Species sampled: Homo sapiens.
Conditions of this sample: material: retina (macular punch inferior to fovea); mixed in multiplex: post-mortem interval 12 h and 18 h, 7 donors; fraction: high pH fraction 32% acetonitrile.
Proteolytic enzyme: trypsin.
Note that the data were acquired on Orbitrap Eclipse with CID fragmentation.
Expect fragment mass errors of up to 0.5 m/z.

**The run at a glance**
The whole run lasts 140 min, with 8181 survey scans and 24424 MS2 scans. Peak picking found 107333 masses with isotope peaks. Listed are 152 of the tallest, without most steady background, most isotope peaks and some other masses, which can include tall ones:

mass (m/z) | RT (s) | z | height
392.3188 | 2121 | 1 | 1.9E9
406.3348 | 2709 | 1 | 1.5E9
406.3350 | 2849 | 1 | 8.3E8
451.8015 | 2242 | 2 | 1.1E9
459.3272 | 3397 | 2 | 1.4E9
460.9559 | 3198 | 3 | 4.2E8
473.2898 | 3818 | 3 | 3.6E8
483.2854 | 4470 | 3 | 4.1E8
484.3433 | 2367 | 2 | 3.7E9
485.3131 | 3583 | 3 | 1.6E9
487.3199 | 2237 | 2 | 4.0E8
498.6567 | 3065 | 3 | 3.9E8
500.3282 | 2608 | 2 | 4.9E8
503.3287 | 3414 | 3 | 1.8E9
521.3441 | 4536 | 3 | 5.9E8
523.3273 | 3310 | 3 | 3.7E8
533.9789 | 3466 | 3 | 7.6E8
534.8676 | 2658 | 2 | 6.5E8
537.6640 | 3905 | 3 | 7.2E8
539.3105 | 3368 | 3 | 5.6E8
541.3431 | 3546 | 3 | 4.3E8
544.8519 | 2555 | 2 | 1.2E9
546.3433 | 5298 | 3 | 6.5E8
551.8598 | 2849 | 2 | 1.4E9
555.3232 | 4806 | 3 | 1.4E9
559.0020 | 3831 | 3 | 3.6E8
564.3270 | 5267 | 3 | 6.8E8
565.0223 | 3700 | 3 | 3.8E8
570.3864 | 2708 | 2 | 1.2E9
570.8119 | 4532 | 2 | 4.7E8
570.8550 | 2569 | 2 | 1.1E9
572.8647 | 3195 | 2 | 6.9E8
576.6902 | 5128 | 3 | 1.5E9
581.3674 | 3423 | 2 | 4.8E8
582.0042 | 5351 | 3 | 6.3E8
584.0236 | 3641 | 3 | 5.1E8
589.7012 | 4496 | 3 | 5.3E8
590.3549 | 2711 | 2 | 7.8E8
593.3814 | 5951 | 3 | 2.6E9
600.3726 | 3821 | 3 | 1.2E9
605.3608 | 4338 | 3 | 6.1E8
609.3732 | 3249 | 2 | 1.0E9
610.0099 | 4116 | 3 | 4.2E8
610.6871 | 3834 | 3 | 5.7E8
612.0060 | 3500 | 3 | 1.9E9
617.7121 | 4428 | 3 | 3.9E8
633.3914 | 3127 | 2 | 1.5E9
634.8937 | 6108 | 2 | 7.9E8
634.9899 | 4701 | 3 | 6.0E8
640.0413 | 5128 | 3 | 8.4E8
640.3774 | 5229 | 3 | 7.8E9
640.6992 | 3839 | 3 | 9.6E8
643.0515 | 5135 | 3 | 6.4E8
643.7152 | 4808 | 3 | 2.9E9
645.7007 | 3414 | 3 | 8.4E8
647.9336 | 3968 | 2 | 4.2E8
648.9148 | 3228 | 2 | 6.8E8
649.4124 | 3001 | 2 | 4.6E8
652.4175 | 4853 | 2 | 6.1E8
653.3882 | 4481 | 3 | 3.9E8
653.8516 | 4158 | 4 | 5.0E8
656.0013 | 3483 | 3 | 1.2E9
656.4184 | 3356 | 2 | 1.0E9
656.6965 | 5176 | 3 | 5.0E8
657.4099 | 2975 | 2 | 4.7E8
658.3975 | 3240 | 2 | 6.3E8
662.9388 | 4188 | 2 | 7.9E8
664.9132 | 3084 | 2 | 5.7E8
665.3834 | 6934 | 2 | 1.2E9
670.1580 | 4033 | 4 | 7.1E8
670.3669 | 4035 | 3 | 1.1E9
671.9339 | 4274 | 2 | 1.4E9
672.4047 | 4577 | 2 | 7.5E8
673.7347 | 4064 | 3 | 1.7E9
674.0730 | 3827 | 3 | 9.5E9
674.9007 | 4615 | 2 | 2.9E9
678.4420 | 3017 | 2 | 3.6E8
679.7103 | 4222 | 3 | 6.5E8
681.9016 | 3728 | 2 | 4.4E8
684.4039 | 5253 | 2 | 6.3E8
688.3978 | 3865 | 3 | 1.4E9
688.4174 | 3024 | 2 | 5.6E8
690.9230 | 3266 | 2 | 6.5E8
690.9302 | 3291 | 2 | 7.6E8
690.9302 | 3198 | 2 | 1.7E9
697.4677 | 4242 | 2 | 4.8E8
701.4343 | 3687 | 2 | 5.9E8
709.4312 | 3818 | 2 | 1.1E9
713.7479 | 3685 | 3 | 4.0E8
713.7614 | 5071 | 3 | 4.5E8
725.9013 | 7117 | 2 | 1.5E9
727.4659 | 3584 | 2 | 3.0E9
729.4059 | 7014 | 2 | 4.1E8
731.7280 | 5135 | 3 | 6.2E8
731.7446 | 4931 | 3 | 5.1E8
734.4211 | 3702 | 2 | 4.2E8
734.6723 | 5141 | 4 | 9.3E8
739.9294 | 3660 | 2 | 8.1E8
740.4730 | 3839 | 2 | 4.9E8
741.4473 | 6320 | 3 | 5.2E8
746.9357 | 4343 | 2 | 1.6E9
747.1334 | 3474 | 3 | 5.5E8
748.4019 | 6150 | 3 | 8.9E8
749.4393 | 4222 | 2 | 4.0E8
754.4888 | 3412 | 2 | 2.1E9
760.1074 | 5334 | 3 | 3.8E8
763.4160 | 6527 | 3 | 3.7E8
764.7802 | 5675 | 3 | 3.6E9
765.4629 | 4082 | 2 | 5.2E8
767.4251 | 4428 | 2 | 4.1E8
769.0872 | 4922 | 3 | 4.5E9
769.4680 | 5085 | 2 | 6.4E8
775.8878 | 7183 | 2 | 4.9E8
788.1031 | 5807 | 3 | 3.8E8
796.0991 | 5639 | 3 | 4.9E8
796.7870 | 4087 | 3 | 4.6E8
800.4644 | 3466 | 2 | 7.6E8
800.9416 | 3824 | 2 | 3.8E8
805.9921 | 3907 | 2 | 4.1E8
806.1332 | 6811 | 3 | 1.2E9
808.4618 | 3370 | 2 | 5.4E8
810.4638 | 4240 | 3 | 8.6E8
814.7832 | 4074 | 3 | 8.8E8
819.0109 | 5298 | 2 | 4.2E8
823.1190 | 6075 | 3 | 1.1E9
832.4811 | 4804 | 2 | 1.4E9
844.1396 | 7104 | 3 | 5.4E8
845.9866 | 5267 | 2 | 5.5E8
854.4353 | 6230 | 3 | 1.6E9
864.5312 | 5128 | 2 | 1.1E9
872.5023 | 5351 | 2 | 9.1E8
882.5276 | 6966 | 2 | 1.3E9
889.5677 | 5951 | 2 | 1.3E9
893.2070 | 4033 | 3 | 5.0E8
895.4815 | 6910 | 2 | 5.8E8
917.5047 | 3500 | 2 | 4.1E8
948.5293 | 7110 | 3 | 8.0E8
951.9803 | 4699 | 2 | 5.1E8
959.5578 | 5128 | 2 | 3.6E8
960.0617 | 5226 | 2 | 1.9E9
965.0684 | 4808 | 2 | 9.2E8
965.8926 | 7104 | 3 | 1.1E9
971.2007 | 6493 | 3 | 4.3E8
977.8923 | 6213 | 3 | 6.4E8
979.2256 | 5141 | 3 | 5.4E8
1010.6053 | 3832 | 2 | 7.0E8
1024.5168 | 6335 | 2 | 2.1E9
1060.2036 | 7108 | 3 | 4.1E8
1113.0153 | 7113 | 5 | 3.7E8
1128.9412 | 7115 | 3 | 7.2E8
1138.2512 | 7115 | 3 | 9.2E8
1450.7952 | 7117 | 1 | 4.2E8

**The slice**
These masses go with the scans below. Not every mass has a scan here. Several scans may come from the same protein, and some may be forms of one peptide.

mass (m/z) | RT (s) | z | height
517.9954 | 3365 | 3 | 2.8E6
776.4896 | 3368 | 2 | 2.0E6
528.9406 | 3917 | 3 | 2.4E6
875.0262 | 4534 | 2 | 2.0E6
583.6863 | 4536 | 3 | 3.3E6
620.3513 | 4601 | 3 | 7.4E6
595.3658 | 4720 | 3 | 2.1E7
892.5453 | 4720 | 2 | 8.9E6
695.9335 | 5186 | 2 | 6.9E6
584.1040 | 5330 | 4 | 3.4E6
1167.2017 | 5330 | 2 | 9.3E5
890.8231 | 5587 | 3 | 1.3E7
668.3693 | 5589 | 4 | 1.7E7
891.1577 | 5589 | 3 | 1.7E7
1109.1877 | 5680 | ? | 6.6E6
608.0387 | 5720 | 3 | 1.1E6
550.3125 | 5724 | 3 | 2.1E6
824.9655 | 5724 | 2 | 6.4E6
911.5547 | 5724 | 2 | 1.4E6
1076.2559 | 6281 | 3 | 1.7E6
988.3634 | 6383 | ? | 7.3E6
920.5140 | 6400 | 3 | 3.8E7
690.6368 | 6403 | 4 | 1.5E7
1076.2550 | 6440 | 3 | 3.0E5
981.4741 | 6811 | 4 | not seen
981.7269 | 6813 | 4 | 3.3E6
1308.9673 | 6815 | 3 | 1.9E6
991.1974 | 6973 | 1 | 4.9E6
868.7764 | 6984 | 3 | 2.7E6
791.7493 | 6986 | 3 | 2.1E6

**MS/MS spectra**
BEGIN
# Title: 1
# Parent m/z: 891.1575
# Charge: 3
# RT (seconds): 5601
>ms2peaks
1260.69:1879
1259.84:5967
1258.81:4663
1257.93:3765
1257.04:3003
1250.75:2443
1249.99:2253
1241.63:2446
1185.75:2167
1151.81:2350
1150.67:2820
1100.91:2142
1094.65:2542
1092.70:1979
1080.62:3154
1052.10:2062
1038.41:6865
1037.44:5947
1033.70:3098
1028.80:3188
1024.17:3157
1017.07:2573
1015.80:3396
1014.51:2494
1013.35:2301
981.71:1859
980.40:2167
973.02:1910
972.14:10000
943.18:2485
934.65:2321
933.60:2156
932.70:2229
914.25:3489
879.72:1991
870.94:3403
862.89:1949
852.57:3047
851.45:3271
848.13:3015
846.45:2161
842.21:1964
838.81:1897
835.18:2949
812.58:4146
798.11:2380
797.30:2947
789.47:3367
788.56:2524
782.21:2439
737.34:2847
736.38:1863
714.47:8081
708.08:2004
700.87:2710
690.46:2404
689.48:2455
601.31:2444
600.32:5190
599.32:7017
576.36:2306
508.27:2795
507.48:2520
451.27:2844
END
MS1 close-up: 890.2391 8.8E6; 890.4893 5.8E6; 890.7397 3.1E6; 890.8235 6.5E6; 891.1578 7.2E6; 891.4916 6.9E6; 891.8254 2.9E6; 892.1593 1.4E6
Likeliest peptide: (tmtpro)-GLTIVGSVLEGTFLENHPQAQR with an M+1 precursor
P(correct): 60%
Next best: (tmtpro)-GLTIVGSVLEGTFLEN(deam)HPQAQR, 5%; other, 35%
Protein: Solute carrier family 12 member 5 (SLC12A5, Q9H2X9), if the peptide is right
Assignments under the best match: 599.32 (y5) | 788.56 (b5) | 689.48 (b4) | 576.36 (b3) | 932.70 (b7) | 846.45 (b14(2+)) | 1092.70 (y9) | 736.38 (y6)

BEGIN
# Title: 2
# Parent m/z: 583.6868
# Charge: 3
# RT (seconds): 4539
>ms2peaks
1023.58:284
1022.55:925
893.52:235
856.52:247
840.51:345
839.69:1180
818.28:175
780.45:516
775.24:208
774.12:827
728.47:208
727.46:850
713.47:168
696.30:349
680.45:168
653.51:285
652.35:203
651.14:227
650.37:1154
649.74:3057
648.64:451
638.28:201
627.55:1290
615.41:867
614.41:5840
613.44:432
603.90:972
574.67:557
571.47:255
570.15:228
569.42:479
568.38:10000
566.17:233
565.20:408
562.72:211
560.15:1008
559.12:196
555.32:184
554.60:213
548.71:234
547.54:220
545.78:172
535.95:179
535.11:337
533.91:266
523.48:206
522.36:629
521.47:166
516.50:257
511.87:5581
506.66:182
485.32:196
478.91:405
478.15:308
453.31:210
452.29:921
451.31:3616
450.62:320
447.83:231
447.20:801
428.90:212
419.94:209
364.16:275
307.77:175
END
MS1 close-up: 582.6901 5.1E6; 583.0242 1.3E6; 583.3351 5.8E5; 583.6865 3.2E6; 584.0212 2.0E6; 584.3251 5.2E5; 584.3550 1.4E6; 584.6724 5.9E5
Likeliest peptide: (tmtpro)-LYAQLEIYK(tmtpro)
P(correct): 99%
Protein: Metabotropic glycine receptor (GPR158, Q5T848)
Assignments: 568.38 (b7(2+)) | 614.41 (y2) | 511.87 (b6(2+)) | 451.31 (y1) | 649.74 (b8(2+)) | 1022.55 (b6) | 452.29 (y1+i) | 615.41 (y2+i) | 727.46 (y3) | 447.20 (b5(2+)) | 780.45 (b4) | 1023.58 (b6+i) | 856.52 (y4) | 893.52 (b5) | 428.90 (y4(2+)) | 728.47 (y3+i)

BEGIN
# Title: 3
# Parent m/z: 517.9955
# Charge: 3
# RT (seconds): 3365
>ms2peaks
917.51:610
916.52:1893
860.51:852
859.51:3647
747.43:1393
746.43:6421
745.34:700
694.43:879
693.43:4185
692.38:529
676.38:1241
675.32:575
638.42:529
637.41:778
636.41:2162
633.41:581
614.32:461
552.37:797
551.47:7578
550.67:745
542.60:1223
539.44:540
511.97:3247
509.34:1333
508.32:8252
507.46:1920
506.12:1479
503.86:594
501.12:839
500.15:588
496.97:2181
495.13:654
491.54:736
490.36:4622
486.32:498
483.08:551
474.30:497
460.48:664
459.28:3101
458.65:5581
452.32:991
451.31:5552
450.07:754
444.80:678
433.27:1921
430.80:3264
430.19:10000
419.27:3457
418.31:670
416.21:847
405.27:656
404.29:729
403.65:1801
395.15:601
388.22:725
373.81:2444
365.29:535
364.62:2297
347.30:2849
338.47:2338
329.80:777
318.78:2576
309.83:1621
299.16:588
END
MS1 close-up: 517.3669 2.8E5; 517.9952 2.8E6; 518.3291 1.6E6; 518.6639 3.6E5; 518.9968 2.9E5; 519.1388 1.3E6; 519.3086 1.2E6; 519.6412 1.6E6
Likeliest peptide: (tmtpro)-QISLIGQGK(tmtpro)
P(correct): 99%
Protein: Metabotropic glycine receptor (GPR158, Q5T848)
Assignments: 430.19 (b5(2+)) | 508.32 (y2) | 551.47 (b8(2+)) | 746.43 (b4) | 458.65 (b6(2+)) | 451.31 (y1) | 490.36 (y2-H2O) | 693.43 (y4) | 859.51 (b5) | 511.97 (p-H2O(3+)) | 347.30 (y4(2+)) | 318.78 (y3(2+)) | 373.81 (b4(2+)) | 636.41 (y3) | 433.27 (b1) | 916.52 (b6) | 403.65 (y5(2+)) | 747.43 (b4+i) | 509.34 (y2+i) | 676.38 (y4-NH3) | 452.32 (y1+i) | 694.43 (y4+i) | 860.51 (b5+i) | 637.41 (y3+i) | 491.54 (y2-H2O+i) | 917.51 (b6+i) | 503.86 (y7(2+)) | 633.41 (b3)

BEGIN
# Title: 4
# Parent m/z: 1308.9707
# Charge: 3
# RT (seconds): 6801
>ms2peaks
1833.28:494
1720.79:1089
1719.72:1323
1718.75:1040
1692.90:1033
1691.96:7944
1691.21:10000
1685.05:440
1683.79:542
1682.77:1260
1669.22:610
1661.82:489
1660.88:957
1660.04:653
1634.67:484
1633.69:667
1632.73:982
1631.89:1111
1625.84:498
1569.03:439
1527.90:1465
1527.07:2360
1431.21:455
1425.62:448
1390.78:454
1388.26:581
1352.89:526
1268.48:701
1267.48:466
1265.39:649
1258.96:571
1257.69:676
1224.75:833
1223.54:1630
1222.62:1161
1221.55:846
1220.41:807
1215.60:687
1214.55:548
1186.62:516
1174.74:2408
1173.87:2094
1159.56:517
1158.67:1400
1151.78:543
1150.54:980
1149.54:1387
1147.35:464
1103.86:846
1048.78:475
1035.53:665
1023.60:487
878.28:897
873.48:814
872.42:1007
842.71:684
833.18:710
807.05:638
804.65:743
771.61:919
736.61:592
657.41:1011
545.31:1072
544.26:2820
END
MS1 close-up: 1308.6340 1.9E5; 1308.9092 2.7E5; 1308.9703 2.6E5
Likeliest peptide: (tmtpro)-NMALFEEEM(ox)DTSPMVSSLLSGLANYTNLPQGSR with an M+2 precursor
P(correct): 55%
Next best: (tmtpro)-NM(ox)ALFEEEMDTSPMVSSLLSGLANYTNLPQGSR with an M+2 precursor, 20%; (tmtpro)-NMALFEEEMDTSPM(ox)VSSLLSGLANYTNLPQGSR with an M+2 precursor, 10%; other, 15%
Protein: Solute carrier family 12 member 5 (SLC12A5, Q9H2X9)
Assignments under the best match: 544.26 (y5) | 1223.54 (b19(2+)) | 1149.54 (y10) | 1719.72 (b12+i) | 545.31 (y5+i) | 1718.75 (b12) | 657.41 (y6) | 872.42 (y8) | 1150.54 (y10+i) | 1268.48 (b8) | 1035.53 (y9) | 1214.55 (b19-H2O(2+)) | 1390.78 (y13)

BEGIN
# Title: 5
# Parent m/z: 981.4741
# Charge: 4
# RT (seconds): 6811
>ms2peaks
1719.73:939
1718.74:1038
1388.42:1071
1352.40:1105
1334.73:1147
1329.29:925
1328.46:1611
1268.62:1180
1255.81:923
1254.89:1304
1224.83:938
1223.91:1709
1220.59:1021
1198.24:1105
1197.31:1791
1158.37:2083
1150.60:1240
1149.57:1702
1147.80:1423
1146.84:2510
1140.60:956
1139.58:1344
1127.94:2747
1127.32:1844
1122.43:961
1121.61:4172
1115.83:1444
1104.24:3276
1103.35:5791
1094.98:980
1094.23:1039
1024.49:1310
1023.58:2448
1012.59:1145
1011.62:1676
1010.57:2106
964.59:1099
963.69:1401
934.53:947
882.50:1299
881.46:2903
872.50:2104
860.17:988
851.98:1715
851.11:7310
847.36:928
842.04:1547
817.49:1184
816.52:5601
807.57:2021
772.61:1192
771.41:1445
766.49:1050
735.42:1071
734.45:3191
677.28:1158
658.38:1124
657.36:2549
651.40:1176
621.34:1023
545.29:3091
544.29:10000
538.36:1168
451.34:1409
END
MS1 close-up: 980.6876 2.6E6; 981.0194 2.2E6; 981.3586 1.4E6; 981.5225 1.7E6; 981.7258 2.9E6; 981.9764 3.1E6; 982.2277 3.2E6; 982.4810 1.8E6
Likeliest peptide: (tmtpro)-NMALFEEEM(ox)DTSPMVSSLLSGLANYTNLPQGSR
P(correct): 98%
Protein: Solute carrier family 12 member 5 (SLC12A5, Q9H2X9)
Assignments: 544.29 (y5) | 1103.35 (y21(2+)) | 816.52 (b11(2+)) | 1121.61 (b7-H2O) | 734.45 (b4) | 545.29 (y5+i) | 881.46 (b5) | 657.36 (y6) | 1146.84 (y22(2+)) | 1010.57 (b6) | 872.50 (y8) | 1197.31 (y23(2+)) | 1223.91 (b19(2+)) | 1149.57 (y10) | 1011.62 (b6+i) | 1328.46 (y25(2+)) | 771.41 (y7) | 1139.58 (b7) | 1254.89 (y24(2+)) | 882.50 (b5+i) | 1150.60 (y10+i) | 1268.62 (b8) | 658.38 (y6+i) | 1352.40 (b22(2+)) | 735.42 (b4+i) | 1094.23 (y21-H2O(2+)) | 1718.74 (b12) | 621.34 (b3) | 1220.59 (y11) | 1122.43 (b7-H2O+i) | 1140.60 (b7+i) | 1719.73 (b12+i)

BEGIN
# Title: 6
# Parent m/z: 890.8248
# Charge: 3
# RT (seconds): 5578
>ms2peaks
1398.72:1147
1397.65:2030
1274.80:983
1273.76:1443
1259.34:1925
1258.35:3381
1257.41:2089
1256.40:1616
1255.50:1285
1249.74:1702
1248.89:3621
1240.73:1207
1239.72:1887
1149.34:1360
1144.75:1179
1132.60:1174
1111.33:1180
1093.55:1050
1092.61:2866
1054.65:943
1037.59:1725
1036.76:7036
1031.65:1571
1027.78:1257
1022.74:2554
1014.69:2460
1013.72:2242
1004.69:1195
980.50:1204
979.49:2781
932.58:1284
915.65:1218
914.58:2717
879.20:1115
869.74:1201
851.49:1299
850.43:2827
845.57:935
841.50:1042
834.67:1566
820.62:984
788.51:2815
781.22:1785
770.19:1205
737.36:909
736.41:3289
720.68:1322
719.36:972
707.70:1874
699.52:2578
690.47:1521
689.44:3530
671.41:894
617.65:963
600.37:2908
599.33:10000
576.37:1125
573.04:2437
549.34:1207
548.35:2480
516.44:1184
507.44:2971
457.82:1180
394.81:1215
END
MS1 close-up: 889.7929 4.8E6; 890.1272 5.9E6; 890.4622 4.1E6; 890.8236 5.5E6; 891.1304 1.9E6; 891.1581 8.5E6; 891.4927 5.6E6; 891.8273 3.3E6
Likeliest peptide: (tmtpro)-GLTIVGSVLEGTFLENHPQAQR
P(correct): 99%
Protein: Solute carrier family 12 member 5 (SLC12A5, Q9H2X9)
Assignments: 599.33 (y5) | 1036.76 (b17(2+)) | 1248.89 (b21(2+)) | 689.44 (b4) | 736.41 (y6) | 600.37 (y5+i) | 1092.61 (y9) | 850.43 (y7) | 788.51 (b5) | 979.49 (y8) | 914.58 (b7-H2O) | 699.52 (y12(2+)) | 548.35 (a3) | 1397.65 (y12) | 1239.72 (y10) | 1031.65 (b8) | 690.47 (b4+i) | 1273.76 (b10) | 1149.34 (b19(2+)) | 851.49 (y7+i) | 932.58 (b7) | 915.65 (b7-H2O+i) | 1240.73 (y10+i) | 980.50 (y8+i) | 1144.75 (b9) | 1398.72 (y12+i) | 576.37 (b3) | 1093.55 (y9+i) | 820.62 (y14(2+)) | 1274.80 (b10+i) | 719.36 (y6-NH3) | 845.57 (b6) | 737.36 (y6+i)

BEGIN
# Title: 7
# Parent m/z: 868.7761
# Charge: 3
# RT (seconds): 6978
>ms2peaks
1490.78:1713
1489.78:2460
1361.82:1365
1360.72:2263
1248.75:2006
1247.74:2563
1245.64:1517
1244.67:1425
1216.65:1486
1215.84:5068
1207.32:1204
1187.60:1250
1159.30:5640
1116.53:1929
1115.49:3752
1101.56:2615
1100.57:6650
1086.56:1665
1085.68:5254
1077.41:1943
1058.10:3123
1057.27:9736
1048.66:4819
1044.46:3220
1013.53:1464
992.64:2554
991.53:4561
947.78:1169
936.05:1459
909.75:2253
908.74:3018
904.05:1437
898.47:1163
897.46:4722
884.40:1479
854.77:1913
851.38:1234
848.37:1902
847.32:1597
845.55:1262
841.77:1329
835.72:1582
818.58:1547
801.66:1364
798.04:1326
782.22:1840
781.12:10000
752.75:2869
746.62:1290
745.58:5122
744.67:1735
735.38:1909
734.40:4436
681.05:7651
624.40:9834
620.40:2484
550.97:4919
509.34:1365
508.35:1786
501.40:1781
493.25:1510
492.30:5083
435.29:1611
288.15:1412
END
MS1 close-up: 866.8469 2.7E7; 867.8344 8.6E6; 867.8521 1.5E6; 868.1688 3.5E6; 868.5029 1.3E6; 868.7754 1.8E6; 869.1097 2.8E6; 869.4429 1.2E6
Likeliest peptide: (tmtpro)-SIFSDFVFLEAM(ox)YNQGFIR
P(correct): 99%
Protein: NADH dehydrogenase [ubiquinone] 1 alpha subcomplex subunit 10, mitochondrial (NDUFA10, O95299)
Assignments: 781.12 (b11(2+)) | 624.40 (a3) | 1057.27 (b15(2+)) | 681.05 (b9(2+)) | 1100.57 (b7) | 1159.30 (b17(2+)) | 1085.68 (b16(2+)) | 745.58 (b10(2+)) | 492.30 (y4) | 1215.84 (b18(2+)) | 550.97 (b7(2+)) | 897.46 (y7) | 734.40 (y6) | 1115.49 (y9) | 1044.46 (y8) | 752.75 (y12(2+)) | 1101.56 (b7+i) | 1247.74 (b8) | 620.40 (y5) | 1489.78 (b10) | 1360.72 (b9) | 1248.75 (b8+i) | 1116.53 (y9+i) | 854.77 (b12(2+)) | 735.38 (y6+i) | 501.40 (b6(2+)) | 1490.78 (b10+i) | 435.29 (y3) | 493.25 (y4+i) | 936.05 (b13(2+)) | 1244.67 (y10) | 288.15 (y2) | 1361.82 (b9+i) | 845.55 (b12-H2O(2+)) | 898.47 (y7+i)

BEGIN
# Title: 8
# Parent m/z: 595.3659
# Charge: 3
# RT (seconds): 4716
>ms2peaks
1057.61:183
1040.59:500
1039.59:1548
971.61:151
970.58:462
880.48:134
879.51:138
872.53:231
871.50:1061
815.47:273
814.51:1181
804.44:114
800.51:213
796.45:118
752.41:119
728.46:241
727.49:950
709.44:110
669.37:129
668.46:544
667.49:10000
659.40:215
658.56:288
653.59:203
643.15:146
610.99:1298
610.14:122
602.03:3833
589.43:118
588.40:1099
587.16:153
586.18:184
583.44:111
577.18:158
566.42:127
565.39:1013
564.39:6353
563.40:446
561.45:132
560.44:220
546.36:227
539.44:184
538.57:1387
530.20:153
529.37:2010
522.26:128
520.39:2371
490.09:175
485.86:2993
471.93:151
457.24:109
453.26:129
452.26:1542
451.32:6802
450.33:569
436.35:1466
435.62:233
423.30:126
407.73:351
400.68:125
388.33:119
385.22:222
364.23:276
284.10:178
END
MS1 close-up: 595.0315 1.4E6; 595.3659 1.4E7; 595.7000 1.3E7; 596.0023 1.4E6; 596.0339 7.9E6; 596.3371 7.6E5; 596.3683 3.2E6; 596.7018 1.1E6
Likeliest peptide: (tmtpro)-LGIPDAVSYIK(tmtpro)
P(correct): 99%
Protein: E3 UFM1-protein ligase 1 (UFL1, O94874)
Assignments: 667.49 (b10(2+) or b4-H2O) | 451.32 (y1) | 564.39 (y2) | 602.03 (b9-H2O(2+)) | 485.86 (b7(2+)) | 520.39 (b8-H2O(2+)) | 529.37 (b8(2+)) | 1039.59 (b8-H2O) | 452.26 (y1+i) | 436.35 (b6(2+)) | 610.99 (b9(2+)) | 814.51 (y4) | 588.40 (b3) | 871.50 (b6) | 565.39 (y2+i) | 727.49 (y3) | 1040.59 (b8-H2O+i) | 970.58 (b7) | 407.73 (y4(2+)) | 658.56 (b10-H2O(2+)) | 364.23 (y3(2+)) | 815.47 (y4+i) | 728.46 (y3+i) | 872.53 (b6+i) | 546.36 (y2-H2O) | 560.44 (a3) | 800.51 (b5) | 971.61 (b7+i) | 589.43 (b3+i)

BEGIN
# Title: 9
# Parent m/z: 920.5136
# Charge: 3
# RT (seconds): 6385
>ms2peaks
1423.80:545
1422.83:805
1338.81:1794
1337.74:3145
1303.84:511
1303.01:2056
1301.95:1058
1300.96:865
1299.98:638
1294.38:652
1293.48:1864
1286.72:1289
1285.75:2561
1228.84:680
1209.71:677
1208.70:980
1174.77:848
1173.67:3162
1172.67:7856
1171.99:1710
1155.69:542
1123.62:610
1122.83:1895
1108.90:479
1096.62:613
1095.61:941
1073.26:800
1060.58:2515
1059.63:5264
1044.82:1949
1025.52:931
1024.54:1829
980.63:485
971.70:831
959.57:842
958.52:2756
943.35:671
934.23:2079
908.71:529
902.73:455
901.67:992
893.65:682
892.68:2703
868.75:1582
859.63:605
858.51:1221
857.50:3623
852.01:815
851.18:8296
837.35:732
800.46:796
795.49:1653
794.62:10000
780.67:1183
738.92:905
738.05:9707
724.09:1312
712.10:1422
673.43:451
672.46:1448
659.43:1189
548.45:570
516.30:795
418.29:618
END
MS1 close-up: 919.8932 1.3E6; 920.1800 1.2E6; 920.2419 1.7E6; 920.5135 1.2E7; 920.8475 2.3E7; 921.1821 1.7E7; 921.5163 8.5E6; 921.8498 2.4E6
Likeliest peptide: (tmtpro)-LLQYSDALEHLLTTGQGVVLER
P(correct): 99%
Protein: NADH dehydrogenase [ubiquinone] 1 alpha subcomplex subunit 10, mitochondrial (NDUFA10, O95299)
Assignments: 794.62 (b11(2+)) | 738.05 (b10(2+)) | 851.18 (b12(2+)) | 1172.67 (y11) | 1059.63 (y10) | 857.50 (y8) | 1173.67 (y11+i) | 1337.74 (b9) | 958.52 (y9) | 892.68 (b13-H2O(2+)) | 1285.75 (y12) | 1060.58 (y10+i) | 1044.82 (b16(2+)) | 1122.83 (b18(2+)) | 1293.48 (b21(2+)) | 1024.54 (b6) | 1338.81 (b9+i) | 1171.99 (y21(2+) or b19(2+)) | 868.75 (y16(2+)) | 672.46 (y6) | 712.10 (y13(2+)) | 1286.72 (y12+i) | 858.51 (y8+i) | 659.43 (b3) | 901.67 (b13(2+)) | 1208.70 (b8) | 1095.61 (b7) | 1025.52 (b6+i) | 959.57 (y9+i) | 971.70 (b15-H2O(2+)) | 1422.83 (y13) | 1073.26 (b17(2+)) | 800.46 (y7) | 516.30 (y4) | 1228.84 (b20(2+)) | 1209.71 (b8+i) | 418.29 (b1) | 1096.62 (b7+i) | 1423.80 (y13+i) | 1155.69 (y11-NH3) | 980.63 (b15(2+)) | 673.43 (y6+i)

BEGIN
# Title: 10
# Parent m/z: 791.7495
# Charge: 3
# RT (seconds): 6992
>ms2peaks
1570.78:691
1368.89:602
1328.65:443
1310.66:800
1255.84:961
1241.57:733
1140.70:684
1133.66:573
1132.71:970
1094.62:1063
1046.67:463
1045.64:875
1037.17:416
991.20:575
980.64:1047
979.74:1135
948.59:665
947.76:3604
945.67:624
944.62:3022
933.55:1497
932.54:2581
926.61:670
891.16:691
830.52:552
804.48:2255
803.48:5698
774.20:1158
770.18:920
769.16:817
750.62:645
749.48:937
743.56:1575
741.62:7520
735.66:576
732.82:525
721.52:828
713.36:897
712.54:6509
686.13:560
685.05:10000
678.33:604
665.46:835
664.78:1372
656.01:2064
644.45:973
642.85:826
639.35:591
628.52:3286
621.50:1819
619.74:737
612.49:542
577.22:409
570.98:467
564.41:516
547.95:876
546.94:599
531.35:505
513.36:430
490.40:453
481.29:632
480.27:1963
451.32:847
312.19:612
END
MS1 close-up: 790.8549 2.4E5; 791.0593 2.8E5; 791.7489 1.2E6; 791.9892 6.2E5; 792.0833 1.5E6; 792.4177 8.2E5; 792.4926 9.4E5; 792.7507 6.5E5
Likeliest peptide: (tmtpro)-MSLIDDDFSLEPLISAFR
P(correct): 90%
Protein: G-protein coupled receptor-associated sorting protein 2 (GPRASP2, Q96D09)
Assignments: 712.54 (b10-H2O(2+)) | 803.48 (y7) | 947.76 (b14(2+)) | 932.54 (y8) | 804.48 (y7+i) | 656.01 (b9-H2O(2+)) | 480.27 (y4) | 621.50 (b8(2+)) | 933.55 (y8+i) | 664.78 (b9(2+)) | 1094.62 (b7) | 1132.71 (y10) | 749.48 (b4) | 547.95 (b7(2+)) | 1045.64 (y9) | 721.52 (b10(2+) or a4) | 1310.66 (b9-H2O) | 1241.57 (b8) | 891.16 (b13(2+)) | 1570.78 (b11) | 481.29 (y4+i) | 991.20 (b15(2+)) | 1133.66 (y10+i) | 1046.67 (y9+i) | 1328.65 (b9)

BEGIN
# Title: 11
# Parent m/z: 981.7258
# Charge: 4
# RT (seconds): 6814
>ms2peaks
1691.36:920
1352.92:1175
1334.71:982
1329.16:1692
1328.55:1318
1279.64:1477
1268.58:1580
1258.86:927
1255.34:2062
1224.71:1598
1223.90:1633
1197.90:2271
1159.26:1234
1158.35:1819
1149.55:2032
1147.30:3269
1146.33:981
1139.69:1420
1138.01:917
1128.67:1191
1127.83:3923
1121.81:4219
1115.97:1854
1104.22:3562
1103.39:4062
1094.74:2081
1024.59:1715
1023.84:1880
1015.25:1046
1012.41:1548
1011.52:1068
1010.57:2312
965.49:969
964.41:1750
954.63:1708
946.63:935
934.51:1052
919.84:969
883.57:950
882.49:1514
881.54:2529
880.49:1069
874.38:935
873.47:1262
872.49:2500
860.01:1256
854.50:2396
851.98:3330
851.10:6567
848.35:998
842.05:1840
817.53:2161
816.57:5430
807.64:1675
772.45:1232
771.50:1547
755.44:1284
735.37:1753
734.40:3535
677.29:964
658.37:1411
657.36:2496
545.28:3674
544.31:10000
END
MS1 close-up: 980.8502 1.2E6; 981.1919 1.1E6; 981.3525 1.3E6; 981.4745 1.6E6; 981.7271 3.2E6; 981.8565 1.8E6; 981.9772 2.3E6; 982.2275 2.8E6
Likeliest peptide: (tmtpro)-NMALFEEEM(ox)DTSPMVSSLLSGLANYTNLPQGSR with an M+1 precursor
P(correct): 70%
Next best: other, 30%
Protein: Solute carrier family 12 member 5 (SLC12A5, Q9H2X9), if the peptide is right
Assignments: 544.31 (y5) | 816.57 (b11(2+)) | 1103.39 (y21(2+)) | 545.28 (y5+i) | 734.40 (b4) | 881.54 (b5) | 872.49 (y8) | 657.36 (y6) | 854.50 (y8-H2O) | 1010.57 (b6) | 1149.55 (y10) | 735.37 (b4+i) | 1223.90 (b19(2+)) | 1268.58 (b8) | 771.50 (y7) | 882.49 (b5+i) | 1139.69 (b7) | 658.37 (y6+i) | 873.47 (y8+i) | 1011.52 (b6+i)

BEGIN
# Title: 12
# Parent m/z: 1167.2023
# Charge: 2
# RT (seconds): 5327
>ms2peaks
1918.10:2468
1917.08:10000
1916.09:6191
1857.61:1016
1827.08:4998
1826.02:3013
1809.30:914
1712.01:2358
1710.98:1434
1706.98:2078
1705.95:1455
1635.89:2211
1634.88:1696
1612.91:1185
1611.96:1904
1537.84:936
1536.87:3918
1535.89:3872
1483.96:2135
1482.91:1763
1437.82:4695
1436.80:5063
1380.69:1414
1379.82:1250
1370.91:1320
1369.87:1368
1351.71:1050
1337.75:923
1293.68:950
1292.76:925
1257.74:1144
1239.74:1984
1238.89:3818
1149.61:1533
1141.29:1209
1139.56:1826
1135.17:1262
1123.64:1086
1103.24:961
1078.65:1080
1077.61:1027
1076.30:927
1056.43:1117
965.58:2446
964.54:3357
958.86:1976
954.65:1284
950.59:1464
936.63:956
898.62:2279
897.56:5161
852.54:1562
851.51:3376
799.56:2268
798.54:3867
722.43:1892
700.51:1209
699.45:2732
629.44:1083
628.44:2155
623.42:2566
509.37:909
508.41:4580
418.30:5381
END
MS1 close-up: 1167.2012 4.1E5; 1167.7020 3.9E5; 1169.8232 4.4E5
Likeliest peptide: (tmtpro)-LPLAVVGSNTIIEVN(deam)GK(tmtpro)
P(correct): 99%
Protein: Septin-7 (SEPTIN7, Q16181)
Assignments: 1916.09 (y16) | 418.30 (b1) | 897.56 (b6) | 1436.80 (y11) | 1437.82 (y11+i) | 508.41 (y2) | 1536.87 (y12+i) | 1535.89 (y12) | 798.54 (b5) | 851.51 (y5) | 964.54 (y6) | 1826.02 (b15) | 699.45 (b4) | 623.42 (y3) | 965.58 (y6+i) | 898.62 (b6+i) | 799.56 (b5+i) | 628.44 (b3) | 1611.96 (b13) | 722.43 (y4) | 1482.91 (b12) | 1634.88 (y13) | 852.54 (y5+i) | 1705.95 (y14) | 1710.98 (b14) | 1369.87 (b11) | 1370.91 (b11+i) | 954.65 (b7) | 1379.82 (y10) | 700.51 (b4+i) | 1612.91 (b13+i) | 629.44 (b3+i) | 1077.61 (y7) | 936.63 (b7-H2O) | 1292.76 (y9) | 509.37 (y2+i)

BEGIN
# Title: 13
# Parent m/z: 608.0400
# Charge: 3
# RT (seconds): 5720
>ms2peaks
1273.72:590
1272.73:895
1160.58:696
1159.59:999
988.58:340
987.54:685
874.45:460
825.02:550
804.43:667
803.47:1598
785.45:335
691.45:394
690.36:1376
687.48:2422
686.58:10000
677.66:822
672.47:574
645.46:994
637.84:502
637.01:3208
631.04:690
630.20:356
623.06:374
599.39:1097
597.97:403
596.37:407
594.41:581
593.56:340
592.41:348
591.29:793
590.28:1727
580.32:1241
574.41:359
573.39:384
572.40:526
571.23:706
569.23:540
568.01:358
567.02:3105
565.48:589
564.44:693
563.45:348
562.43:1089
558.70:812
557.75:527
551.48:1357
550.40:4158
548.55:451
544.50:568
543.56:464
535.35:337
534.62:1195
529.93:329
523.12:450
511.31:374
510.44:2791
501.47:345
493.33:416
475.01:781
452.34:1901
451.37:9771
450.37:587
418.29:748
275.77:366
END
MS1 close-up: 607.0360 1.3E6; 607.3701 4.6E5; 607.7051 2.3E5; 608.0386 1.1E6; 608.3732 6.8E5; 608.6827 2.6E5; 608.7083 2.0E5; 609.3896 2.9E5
Likeliest peptide: LTSFIGAIAIGDLVK(tmtpro)
P(correct): 99%
Protein: T-complex protein 1 subunit beta (CCT2, P78371)
Assignments: 686.58 (b14(2+)) | 451.37 (y1) | 550.40 (y2) | 637.01 (b13(2+)) | 567.02 (y8(2+)) | 510.44 (y7(2+)) | 452.34 (y1+i) | 803.47 (b8) | 690.36 (b7) | 551.48 (y2+i) | 580.32 (b12(2+)) | 562.43 (b5) | 1159.59 (b12) | 645.46 (y3-H2O) | 1272.73 (b13) | 677.66 (b14-H2O(2+)) | 418.29 (y5(2+)) | 1160.58 (b12+i) | 631.04 (y10(2+)) | 987.54 (b10) | 1273.72 (b13+i) | 874.45 (b9) | 691.45 (b7+i) | 275.77 (y2(2+)) | 563.45 (b5+i) | 988.58 (b10+i) | 785.45 (b8-H2O)

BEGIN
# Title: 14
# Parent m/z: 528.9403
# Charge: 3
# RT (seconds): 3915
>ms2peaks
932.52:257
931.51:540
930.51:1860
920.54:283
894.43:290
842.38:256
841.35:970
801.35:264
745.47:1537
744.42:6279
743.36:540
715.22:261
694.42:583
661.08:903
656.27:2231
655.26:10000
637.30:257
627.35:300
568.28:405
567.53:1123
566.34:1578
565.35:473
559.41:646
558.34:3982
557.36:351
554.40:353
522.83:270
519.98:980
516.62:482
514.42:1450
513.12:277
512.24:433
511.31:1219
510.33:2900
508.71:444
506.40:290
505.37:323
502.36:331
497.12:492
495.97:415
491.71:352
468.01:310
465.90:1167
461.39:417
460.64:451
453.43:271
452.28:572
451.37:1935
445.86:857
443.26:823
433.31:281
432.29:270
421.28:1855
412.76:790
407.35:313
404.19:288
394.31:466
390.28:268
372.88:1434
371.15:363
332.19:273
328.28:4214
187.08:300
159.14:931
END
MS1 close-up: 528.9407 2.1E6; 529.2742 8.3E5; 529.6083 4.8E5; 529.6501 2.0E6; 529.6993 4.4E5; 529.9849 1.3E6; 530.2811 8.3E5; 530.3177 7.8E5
Likeliest peptide: (tmtpro)-PGVWWPDMHR
P(correct): 60%
Next best: other, 40%
Protein: Xaa-Pro dipeptidase (PEPD, P12955), if the peptide is right
Assignments: 655.26 (y5) | 744.42 (b4) | 328.28 (y5(2+)) | 558.34 (b3 or y4) | 656.27 (y5+i) | 930.51 (b5) | 421.28 (y6(2+)) | 745.47 (b4+i) | 514.42 (b6(2+) or y7(2+)) | 372.88 (b4(2+)) | 465.90 (b5(2+)) | 841.35 (y6) | 159.14 (Imm-W) | 443.26 (y3) | 931.51 (b5+i) | 842.38 (y6+i)

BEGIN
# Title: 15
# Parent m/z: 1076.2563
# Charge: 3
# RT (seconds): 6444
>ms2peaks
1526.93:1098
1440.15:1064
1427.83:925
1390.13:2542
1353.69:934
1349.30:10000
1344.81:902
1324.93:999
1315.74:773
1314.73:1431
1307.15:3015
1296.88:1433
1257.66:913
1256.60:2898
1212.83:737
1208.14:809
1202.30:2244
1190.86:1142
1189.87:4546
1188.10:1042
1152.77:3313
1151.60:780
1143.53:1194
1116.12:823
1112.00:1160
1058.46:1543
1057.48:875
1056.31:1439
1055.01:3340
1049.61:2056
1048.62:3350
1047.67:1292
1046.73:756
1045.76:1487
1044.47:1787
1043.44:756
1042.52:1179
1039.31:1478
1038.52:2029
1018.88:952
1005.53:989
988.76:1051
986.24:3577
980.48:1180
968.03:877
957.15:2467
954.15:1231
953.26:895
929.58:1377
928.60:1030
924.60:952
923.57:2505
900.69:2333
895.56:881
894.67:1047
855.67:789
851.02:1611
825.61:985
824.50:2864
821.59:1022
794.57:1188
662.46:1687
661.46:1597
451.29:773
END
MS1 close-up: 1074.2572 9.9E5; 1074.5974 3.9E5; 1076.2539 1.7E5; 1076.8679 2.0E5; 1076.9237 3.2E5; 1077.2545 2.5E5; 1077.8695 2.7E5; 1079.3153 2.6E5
Likeliest peptide: (tmtpro)-SVTIC(cam)DYLPPHLVIYIDVPVPEVQR
P(correct): 99%
Protein: NADH dehydrogenase [ubiquinone] 1 alpha subcomplex subunit 10, mitochondrial (NDUFA10, O95299)
Assignments: 986.24 (y17(2+)) | 1152.77 (b17(2+)) | 1256.60 (b8) | 824.50 (y7) | 923.57 (y8) | 957.15 (b14(2+)) | 900.69 (b13(2+)) | 1202.30 (b18(2+)) | 1038.52 (y9) | 851.02 (b12(2+)) | 1314.73 (y11) | 1143.53 (b7) | 794.57 (b11(2+)) | 980.48 (b6) | 1042.52 (y18(2+)) | 1526.93 (y13 or b24(2+)) | 825.61 (y7+i) | 924.60 (y8+i) | 1353.69 (b9) | 1427.83 (y12) | 1257.66 (b8+i) | 1151.60 (y10) | 1315.74 (y11+i)

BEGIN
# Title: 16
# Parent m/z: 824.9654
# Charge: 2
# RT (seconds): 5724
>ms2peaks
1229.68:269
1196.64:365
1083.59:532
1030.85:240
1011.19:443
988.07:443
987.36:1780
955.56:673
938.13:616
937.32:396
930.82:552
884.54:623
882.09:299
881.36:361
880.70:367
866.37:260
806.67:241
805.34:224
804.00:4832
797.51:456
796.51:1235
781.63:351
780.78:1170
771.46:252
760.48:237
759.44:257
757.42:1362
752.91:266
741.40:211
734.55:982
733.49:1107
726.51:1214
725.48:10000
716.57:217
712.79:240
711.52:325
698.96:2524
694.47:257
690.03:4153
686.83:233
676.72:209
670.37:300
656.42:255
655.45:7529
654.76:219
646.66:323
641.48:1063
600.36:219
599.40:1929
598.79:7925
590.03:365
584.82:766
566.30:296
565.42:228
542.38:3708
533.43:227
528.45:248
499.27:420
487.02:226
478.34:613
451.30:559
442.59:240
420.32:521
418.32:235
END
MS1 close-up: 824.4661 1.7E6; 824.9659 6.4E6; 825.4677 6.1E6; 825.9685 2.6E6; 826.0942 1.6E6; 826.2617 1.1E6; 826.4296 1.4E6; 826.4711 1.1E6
Likeliest peptide: (tmtpro)-DIHTLAQLISAY
P(correct): 99%
Protein: Signal recognition particle subunit SRP72 (SRP72, O76094)
Assignments: 598.79 (b8(2+)) | 655.45 (b9(2+)) | 542.38 (b7(2+)) | 698.96 (b10(2+)) | 955.56 (b6) | 884.54 (b5) | 1083.59 (b7) | 420.32 (b1) | 1196.64 (b8) | 670.37 (b3) | 566.30 (y5) | 1229.68 (y11) | 866.37 (b5-H2O) | 694.47 (y6) | 771.46 (b4) | 533.43 (b2)

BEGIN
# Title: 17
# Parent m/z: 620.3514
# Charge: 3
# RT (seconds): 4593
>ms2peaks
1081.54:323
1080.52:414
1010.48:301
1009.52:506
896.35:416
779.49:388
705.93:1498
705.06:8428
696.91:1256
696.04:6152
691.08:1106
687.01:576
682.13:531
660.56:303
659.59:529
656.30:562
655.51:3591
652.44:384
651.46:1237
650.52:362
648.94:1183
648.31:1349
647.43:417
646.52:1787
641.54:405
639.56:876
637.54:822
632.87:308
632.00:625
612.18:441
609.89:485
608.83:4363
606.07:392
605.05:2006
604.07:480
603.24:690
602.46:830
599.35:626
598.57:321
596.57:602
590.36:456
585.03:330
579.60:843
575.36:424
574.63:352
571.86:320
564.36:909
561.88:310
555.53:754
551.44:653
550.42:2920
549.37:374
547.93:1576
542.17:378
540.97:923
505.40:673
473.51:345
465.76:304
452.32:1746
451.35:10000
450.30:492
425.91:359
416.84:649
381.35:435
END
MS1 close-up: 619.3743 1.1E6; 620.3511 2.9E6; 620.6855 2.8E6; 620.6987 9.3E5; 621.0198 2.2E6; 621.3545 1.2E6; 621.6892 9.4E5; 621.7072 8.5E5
Likeliest peptide: SLHDALC(cam)VLAQTVK(tmtpro)
P(correct): 99%
Protein: T-complex protein 1 subunit beta (CCT2, P78371)
Assignments: 451.35 (y1) | 705.06 (b13(2+)) | 696.04 (b13-H2O(2+)) | 655.51 (b12(2+)) | 550.42 (y2) | 605.05 (b11(2+)) | 646.52 (b12-H2O(2+)) | 452.32 (y1+i) | 651.46 (y3) | 540.97 (b10(2+)) | 637.54 (b6) | 505.40 (b9(2+)) | 551.44 (y2+i) | 1009.52 (b9) | 896.35 (b8) | 1080.52 (b10) | 779.49 (y4) | 652.44 (y3+i) | 1081.54 (b10+i) | 1010.48 (b9+i)

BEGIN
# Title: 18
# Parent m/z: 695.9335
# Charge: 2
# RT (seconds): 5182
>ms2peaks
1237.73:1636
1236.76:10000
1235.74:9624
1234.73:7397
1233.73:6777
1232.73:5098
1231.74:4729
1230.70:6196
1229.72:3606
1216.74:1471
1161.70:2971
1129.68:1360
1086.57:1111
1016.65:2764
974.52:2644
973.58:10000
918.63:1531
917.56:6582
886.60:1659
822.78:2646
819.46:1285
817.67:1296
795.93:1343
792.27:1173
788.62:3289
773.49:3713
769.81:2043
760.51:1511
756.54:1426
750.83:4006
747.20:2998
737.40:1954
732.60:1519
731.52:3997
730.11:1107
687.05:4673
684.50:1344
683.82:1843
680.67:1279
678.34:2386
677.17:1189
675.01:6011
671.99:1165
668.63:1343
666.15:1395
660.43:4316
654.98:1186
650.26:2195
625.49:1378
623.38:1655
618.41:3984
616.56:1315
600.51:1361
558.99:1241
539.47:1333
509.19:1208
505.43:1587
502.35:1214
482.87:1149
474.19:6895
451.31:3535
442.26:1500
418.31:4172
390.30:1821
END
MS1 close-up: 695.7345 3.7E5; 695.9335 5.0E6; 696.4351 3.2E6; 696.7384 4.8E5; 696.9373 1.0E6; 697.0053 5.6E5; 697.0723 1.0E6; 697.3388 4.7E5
Likeliest peptide: (tmtpro)-LSIIGEVLSR
P(correct): 99%
Protein: Mitofusin-1 (MFN1, Q8IWA4)
Assignments: 973.58 (y9) | 474.19 (y4) | 917.56 (b6) | 687.05 (p-H2O(2+)) | 660.43 (y6) | 418.31 (b1) | 731.52 (b4) | 618.41 (b3) | 773.49 (y7) | 788.62 (b5) | 1016.65 (b7) | 974.52 (y9+i) | 390.30 (a1) | 886.60 (y8) | 505.43 (b2) | 918.63 (b6+i) | 732.60 (b4+i) | 760.51 (a5) | 1216.74 (b9) | 600.51 (b3-H2O) | 1129.68 (b8)

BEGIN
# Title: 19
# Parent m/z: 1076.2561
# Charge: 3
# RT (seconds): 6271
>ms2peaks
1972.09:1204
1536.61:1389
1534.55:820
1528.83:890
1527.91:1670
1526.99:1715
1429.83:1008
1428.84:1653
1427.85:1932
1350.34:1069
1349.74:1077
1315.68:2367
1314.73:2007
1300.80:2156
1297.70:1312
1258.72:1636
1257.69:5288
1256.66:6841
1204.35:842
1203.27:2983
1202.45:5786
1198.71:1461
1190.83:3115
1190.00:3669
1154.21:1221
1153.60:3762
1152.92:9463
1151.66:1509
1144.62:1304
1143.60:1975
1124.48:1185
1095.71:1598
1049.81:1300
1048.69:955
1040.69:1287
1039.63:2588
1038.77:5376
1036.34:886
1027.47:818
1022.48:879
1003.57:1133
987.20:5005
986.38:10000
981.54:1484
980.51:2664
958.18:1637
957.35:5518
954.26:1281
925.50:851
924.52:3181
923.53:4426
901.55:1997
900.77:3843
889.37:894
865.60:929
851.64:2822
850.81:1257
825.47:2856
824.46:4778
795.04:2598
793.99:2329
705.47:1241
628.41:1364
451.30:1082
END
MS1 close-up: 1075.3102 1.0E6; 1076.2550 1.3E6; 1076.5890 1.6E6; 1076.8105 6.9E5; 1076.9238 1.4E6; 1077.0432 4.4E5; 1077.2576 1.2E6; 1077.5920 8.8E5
The same precursor as scan 15, but 3 min earlier. Recurring here: that scan's b17(2+), b18(2+), y7, y8, y10, y11, y12 and y17(2+).
Likeliest peptide: (tmtpro)-SVTIC(cam)DYLPPHLVIYIDVPVPEVQR
P(correct): 99%
Protein: NADH dehydrogenase [ubiquinone] 1 alpha subcomplex subunit 10, mitochondrial (NDUFA10, O95299)
Assignments: 986.38 (y17(2+)) | 1152.92 (b17(2+)) | 1256.66 (b8) | 1202.45 (b18(2+)) | 957.35 (b14(2+)) | 1038.77 (b15(2+)) | 1257.69 (b8+i) | 824.46 (y7) | 923.53 (y8) | 900.77 (b13(2+)) | 924.52 (y8+i) | 825.47 (y7+i) | 980.51 (b6) | 1314.73 (y11) | 1143.60 (b7) | 1427.85 (y12) | 1526.99 (b24(2+) or y13) | 1428.84 (y12+i) | 1151.66 (y10) | 981.54 (b6+i) | 628.41 (y5) | 1297.70 (y11-NH3) | 1144.62 (b7+i) | 850.81 (b12(2+)) | 705.47 (b4) | 1124.48 (y19(2+)) | 865.60 (b5) | 889.37 (y15(2+))

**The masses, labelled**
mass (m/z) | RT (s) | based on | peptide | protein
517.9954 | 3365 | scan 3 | (tmtpro)-QISLIGQGK(tmtpro) | GPR158
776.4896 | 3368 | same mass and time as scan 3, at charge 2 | (tmtpro)-QISLIGQGK(tmtpro) | GPR158
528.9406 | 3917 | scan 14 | (tmtpro)-PGVWWPDMHR (uncertain) | PEPD, if the peptide is right
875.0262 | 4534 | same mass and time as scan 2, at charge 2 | (tmtpro)-LYAQLEIYK(tmtpro) | GPR158
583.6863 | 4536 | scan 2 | (tmtpro)-LYAQLEIYK(tmtpro) | GPR158
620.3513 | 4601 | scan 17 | SLHDALC(cam)VLAQTVK(tmtpro) | CCT2
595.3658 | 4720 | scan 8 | (tmtpro)-LGIPDAVSYIK(tmtpro) | UFL1
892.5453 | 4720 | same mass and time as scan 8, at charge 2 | (tmtpro)-LGIPDAVSYIK(tmtpro) | UFL1
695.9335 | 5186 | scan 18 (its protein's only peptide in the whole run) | (tmtpro)-LSIIGEVLSR | MFN1 (rests on one peptide)
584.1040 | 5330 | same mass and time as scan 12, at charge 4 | (tmtpro)-LPLAVVGSNTIIEVN(deam)GK(tmtpro) | SEPTIN7
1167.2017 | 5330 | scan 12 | (tmtpro)-LPLAVVGSNTIIEVN(deam)GK(tmtpro) | SEPTIN7
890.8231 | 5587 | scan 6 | (tmtpro)-GLTIVGSVLEGTFLENHPQAQR | SLC12A5
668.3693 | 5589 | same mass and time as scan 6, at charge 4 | (tmtpro)-GLTIVGSVLEGTFLENHPQAQR | SLC12A5
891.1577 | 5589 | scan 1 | (tmtpro)-GLTIVGSVLEGTFLENHPQAQR with an M+1 precursor (uncertain) | SLC12A5, if the peptide is right
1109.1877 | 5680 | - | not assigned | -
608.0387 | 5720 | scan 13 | LTSFIGAIAIGDLVK(tmtpro) | CCT2
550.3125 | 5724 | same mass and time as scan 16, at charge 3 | (tmtpro)-DIHTLAQLISAY | SRP72
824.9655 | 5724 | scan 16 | (tmtpro)-DIHTLAQLISAY | SRP72
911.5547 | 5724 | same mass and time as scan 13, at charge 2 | LTSFIGAIAIGDLVK(tmtpro) | CCT2
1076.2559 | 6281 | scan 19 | (tmtpro)-SVTIC(cam)DYLPPHLVIYIDVPVPEVQR | NDUFA10
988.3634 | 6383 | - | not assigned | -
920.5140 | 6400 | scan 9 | (tmtpro)-LLQYSDALEHLLTTGQGVVLER | NDUFA10
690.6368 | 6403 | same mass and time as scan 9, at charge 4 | (tmtpro)-LLQYSDALEHLLTTGQGVVLER | NDUFA10
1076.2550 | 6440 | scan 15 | (tmtpro)-SVTIC(cam)DYLPPHLVIYIDVPVPEVQR | NDUFA10
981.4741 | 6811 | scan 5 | (tmtpro)-NMALFEEEM(ox)DTSPMVSSLLSGLANYTNLPQGSR | SLC12A5
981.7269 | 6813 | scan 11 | (tmtpro)-NMALFEEEM(ox)DTSPMVSSLLSGLANYTNLPQGSR with an M+1 precursor (uncertain) | SLC12A5, if the peptide is right
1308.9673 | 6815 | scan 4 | (tmtpro)-NMALFEEEM(ox)DTSPMVSSLLSGLANYTNLPQGSR with an M+2 precursor (site uncertain) | SLC12A5
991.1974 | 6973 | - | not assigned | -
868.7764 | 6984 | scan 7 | (tmtpro)-SIFSDFVFLEAM(ox)YNQGFIR | NDUFA10
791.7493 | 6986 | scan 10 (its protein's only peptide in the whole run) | (tmtpro)-MSLIDDDFSLEPLISAFR | GPRASP2 (rests on one peptide)

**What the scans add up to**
- Scans 2 and 3: 2 peptides of Metabotropic glycine receptor (GPR158, Q5T848). These scans cover residues 555-563 and 721-729 of its 1215 residues.
- Scans 4, 5 and 6: 2 peptides of Solute carrier family 12 member 5 (SLC12A5, Q9H2X9). These scans cover residues 67-99 and 726-747 of its 1139 residues. Scans 1 and 11 may belong here too.
- Scans 7, 9, 15 and 19: 3 peptides of NADH dehydrogenase [ubiquinone] 1 alpha subcomplex subunit 10, mitochondrial (NDUFA10, O95299). These scans cover residues 140-180 and 192-216 of its 355 residues.
- Scans 13 and 17: 2 peptides of T-complex protein 1 subunit beta (CCT2, P78371). These scans cover residues 26-40 and 389-402 of its 535 residues.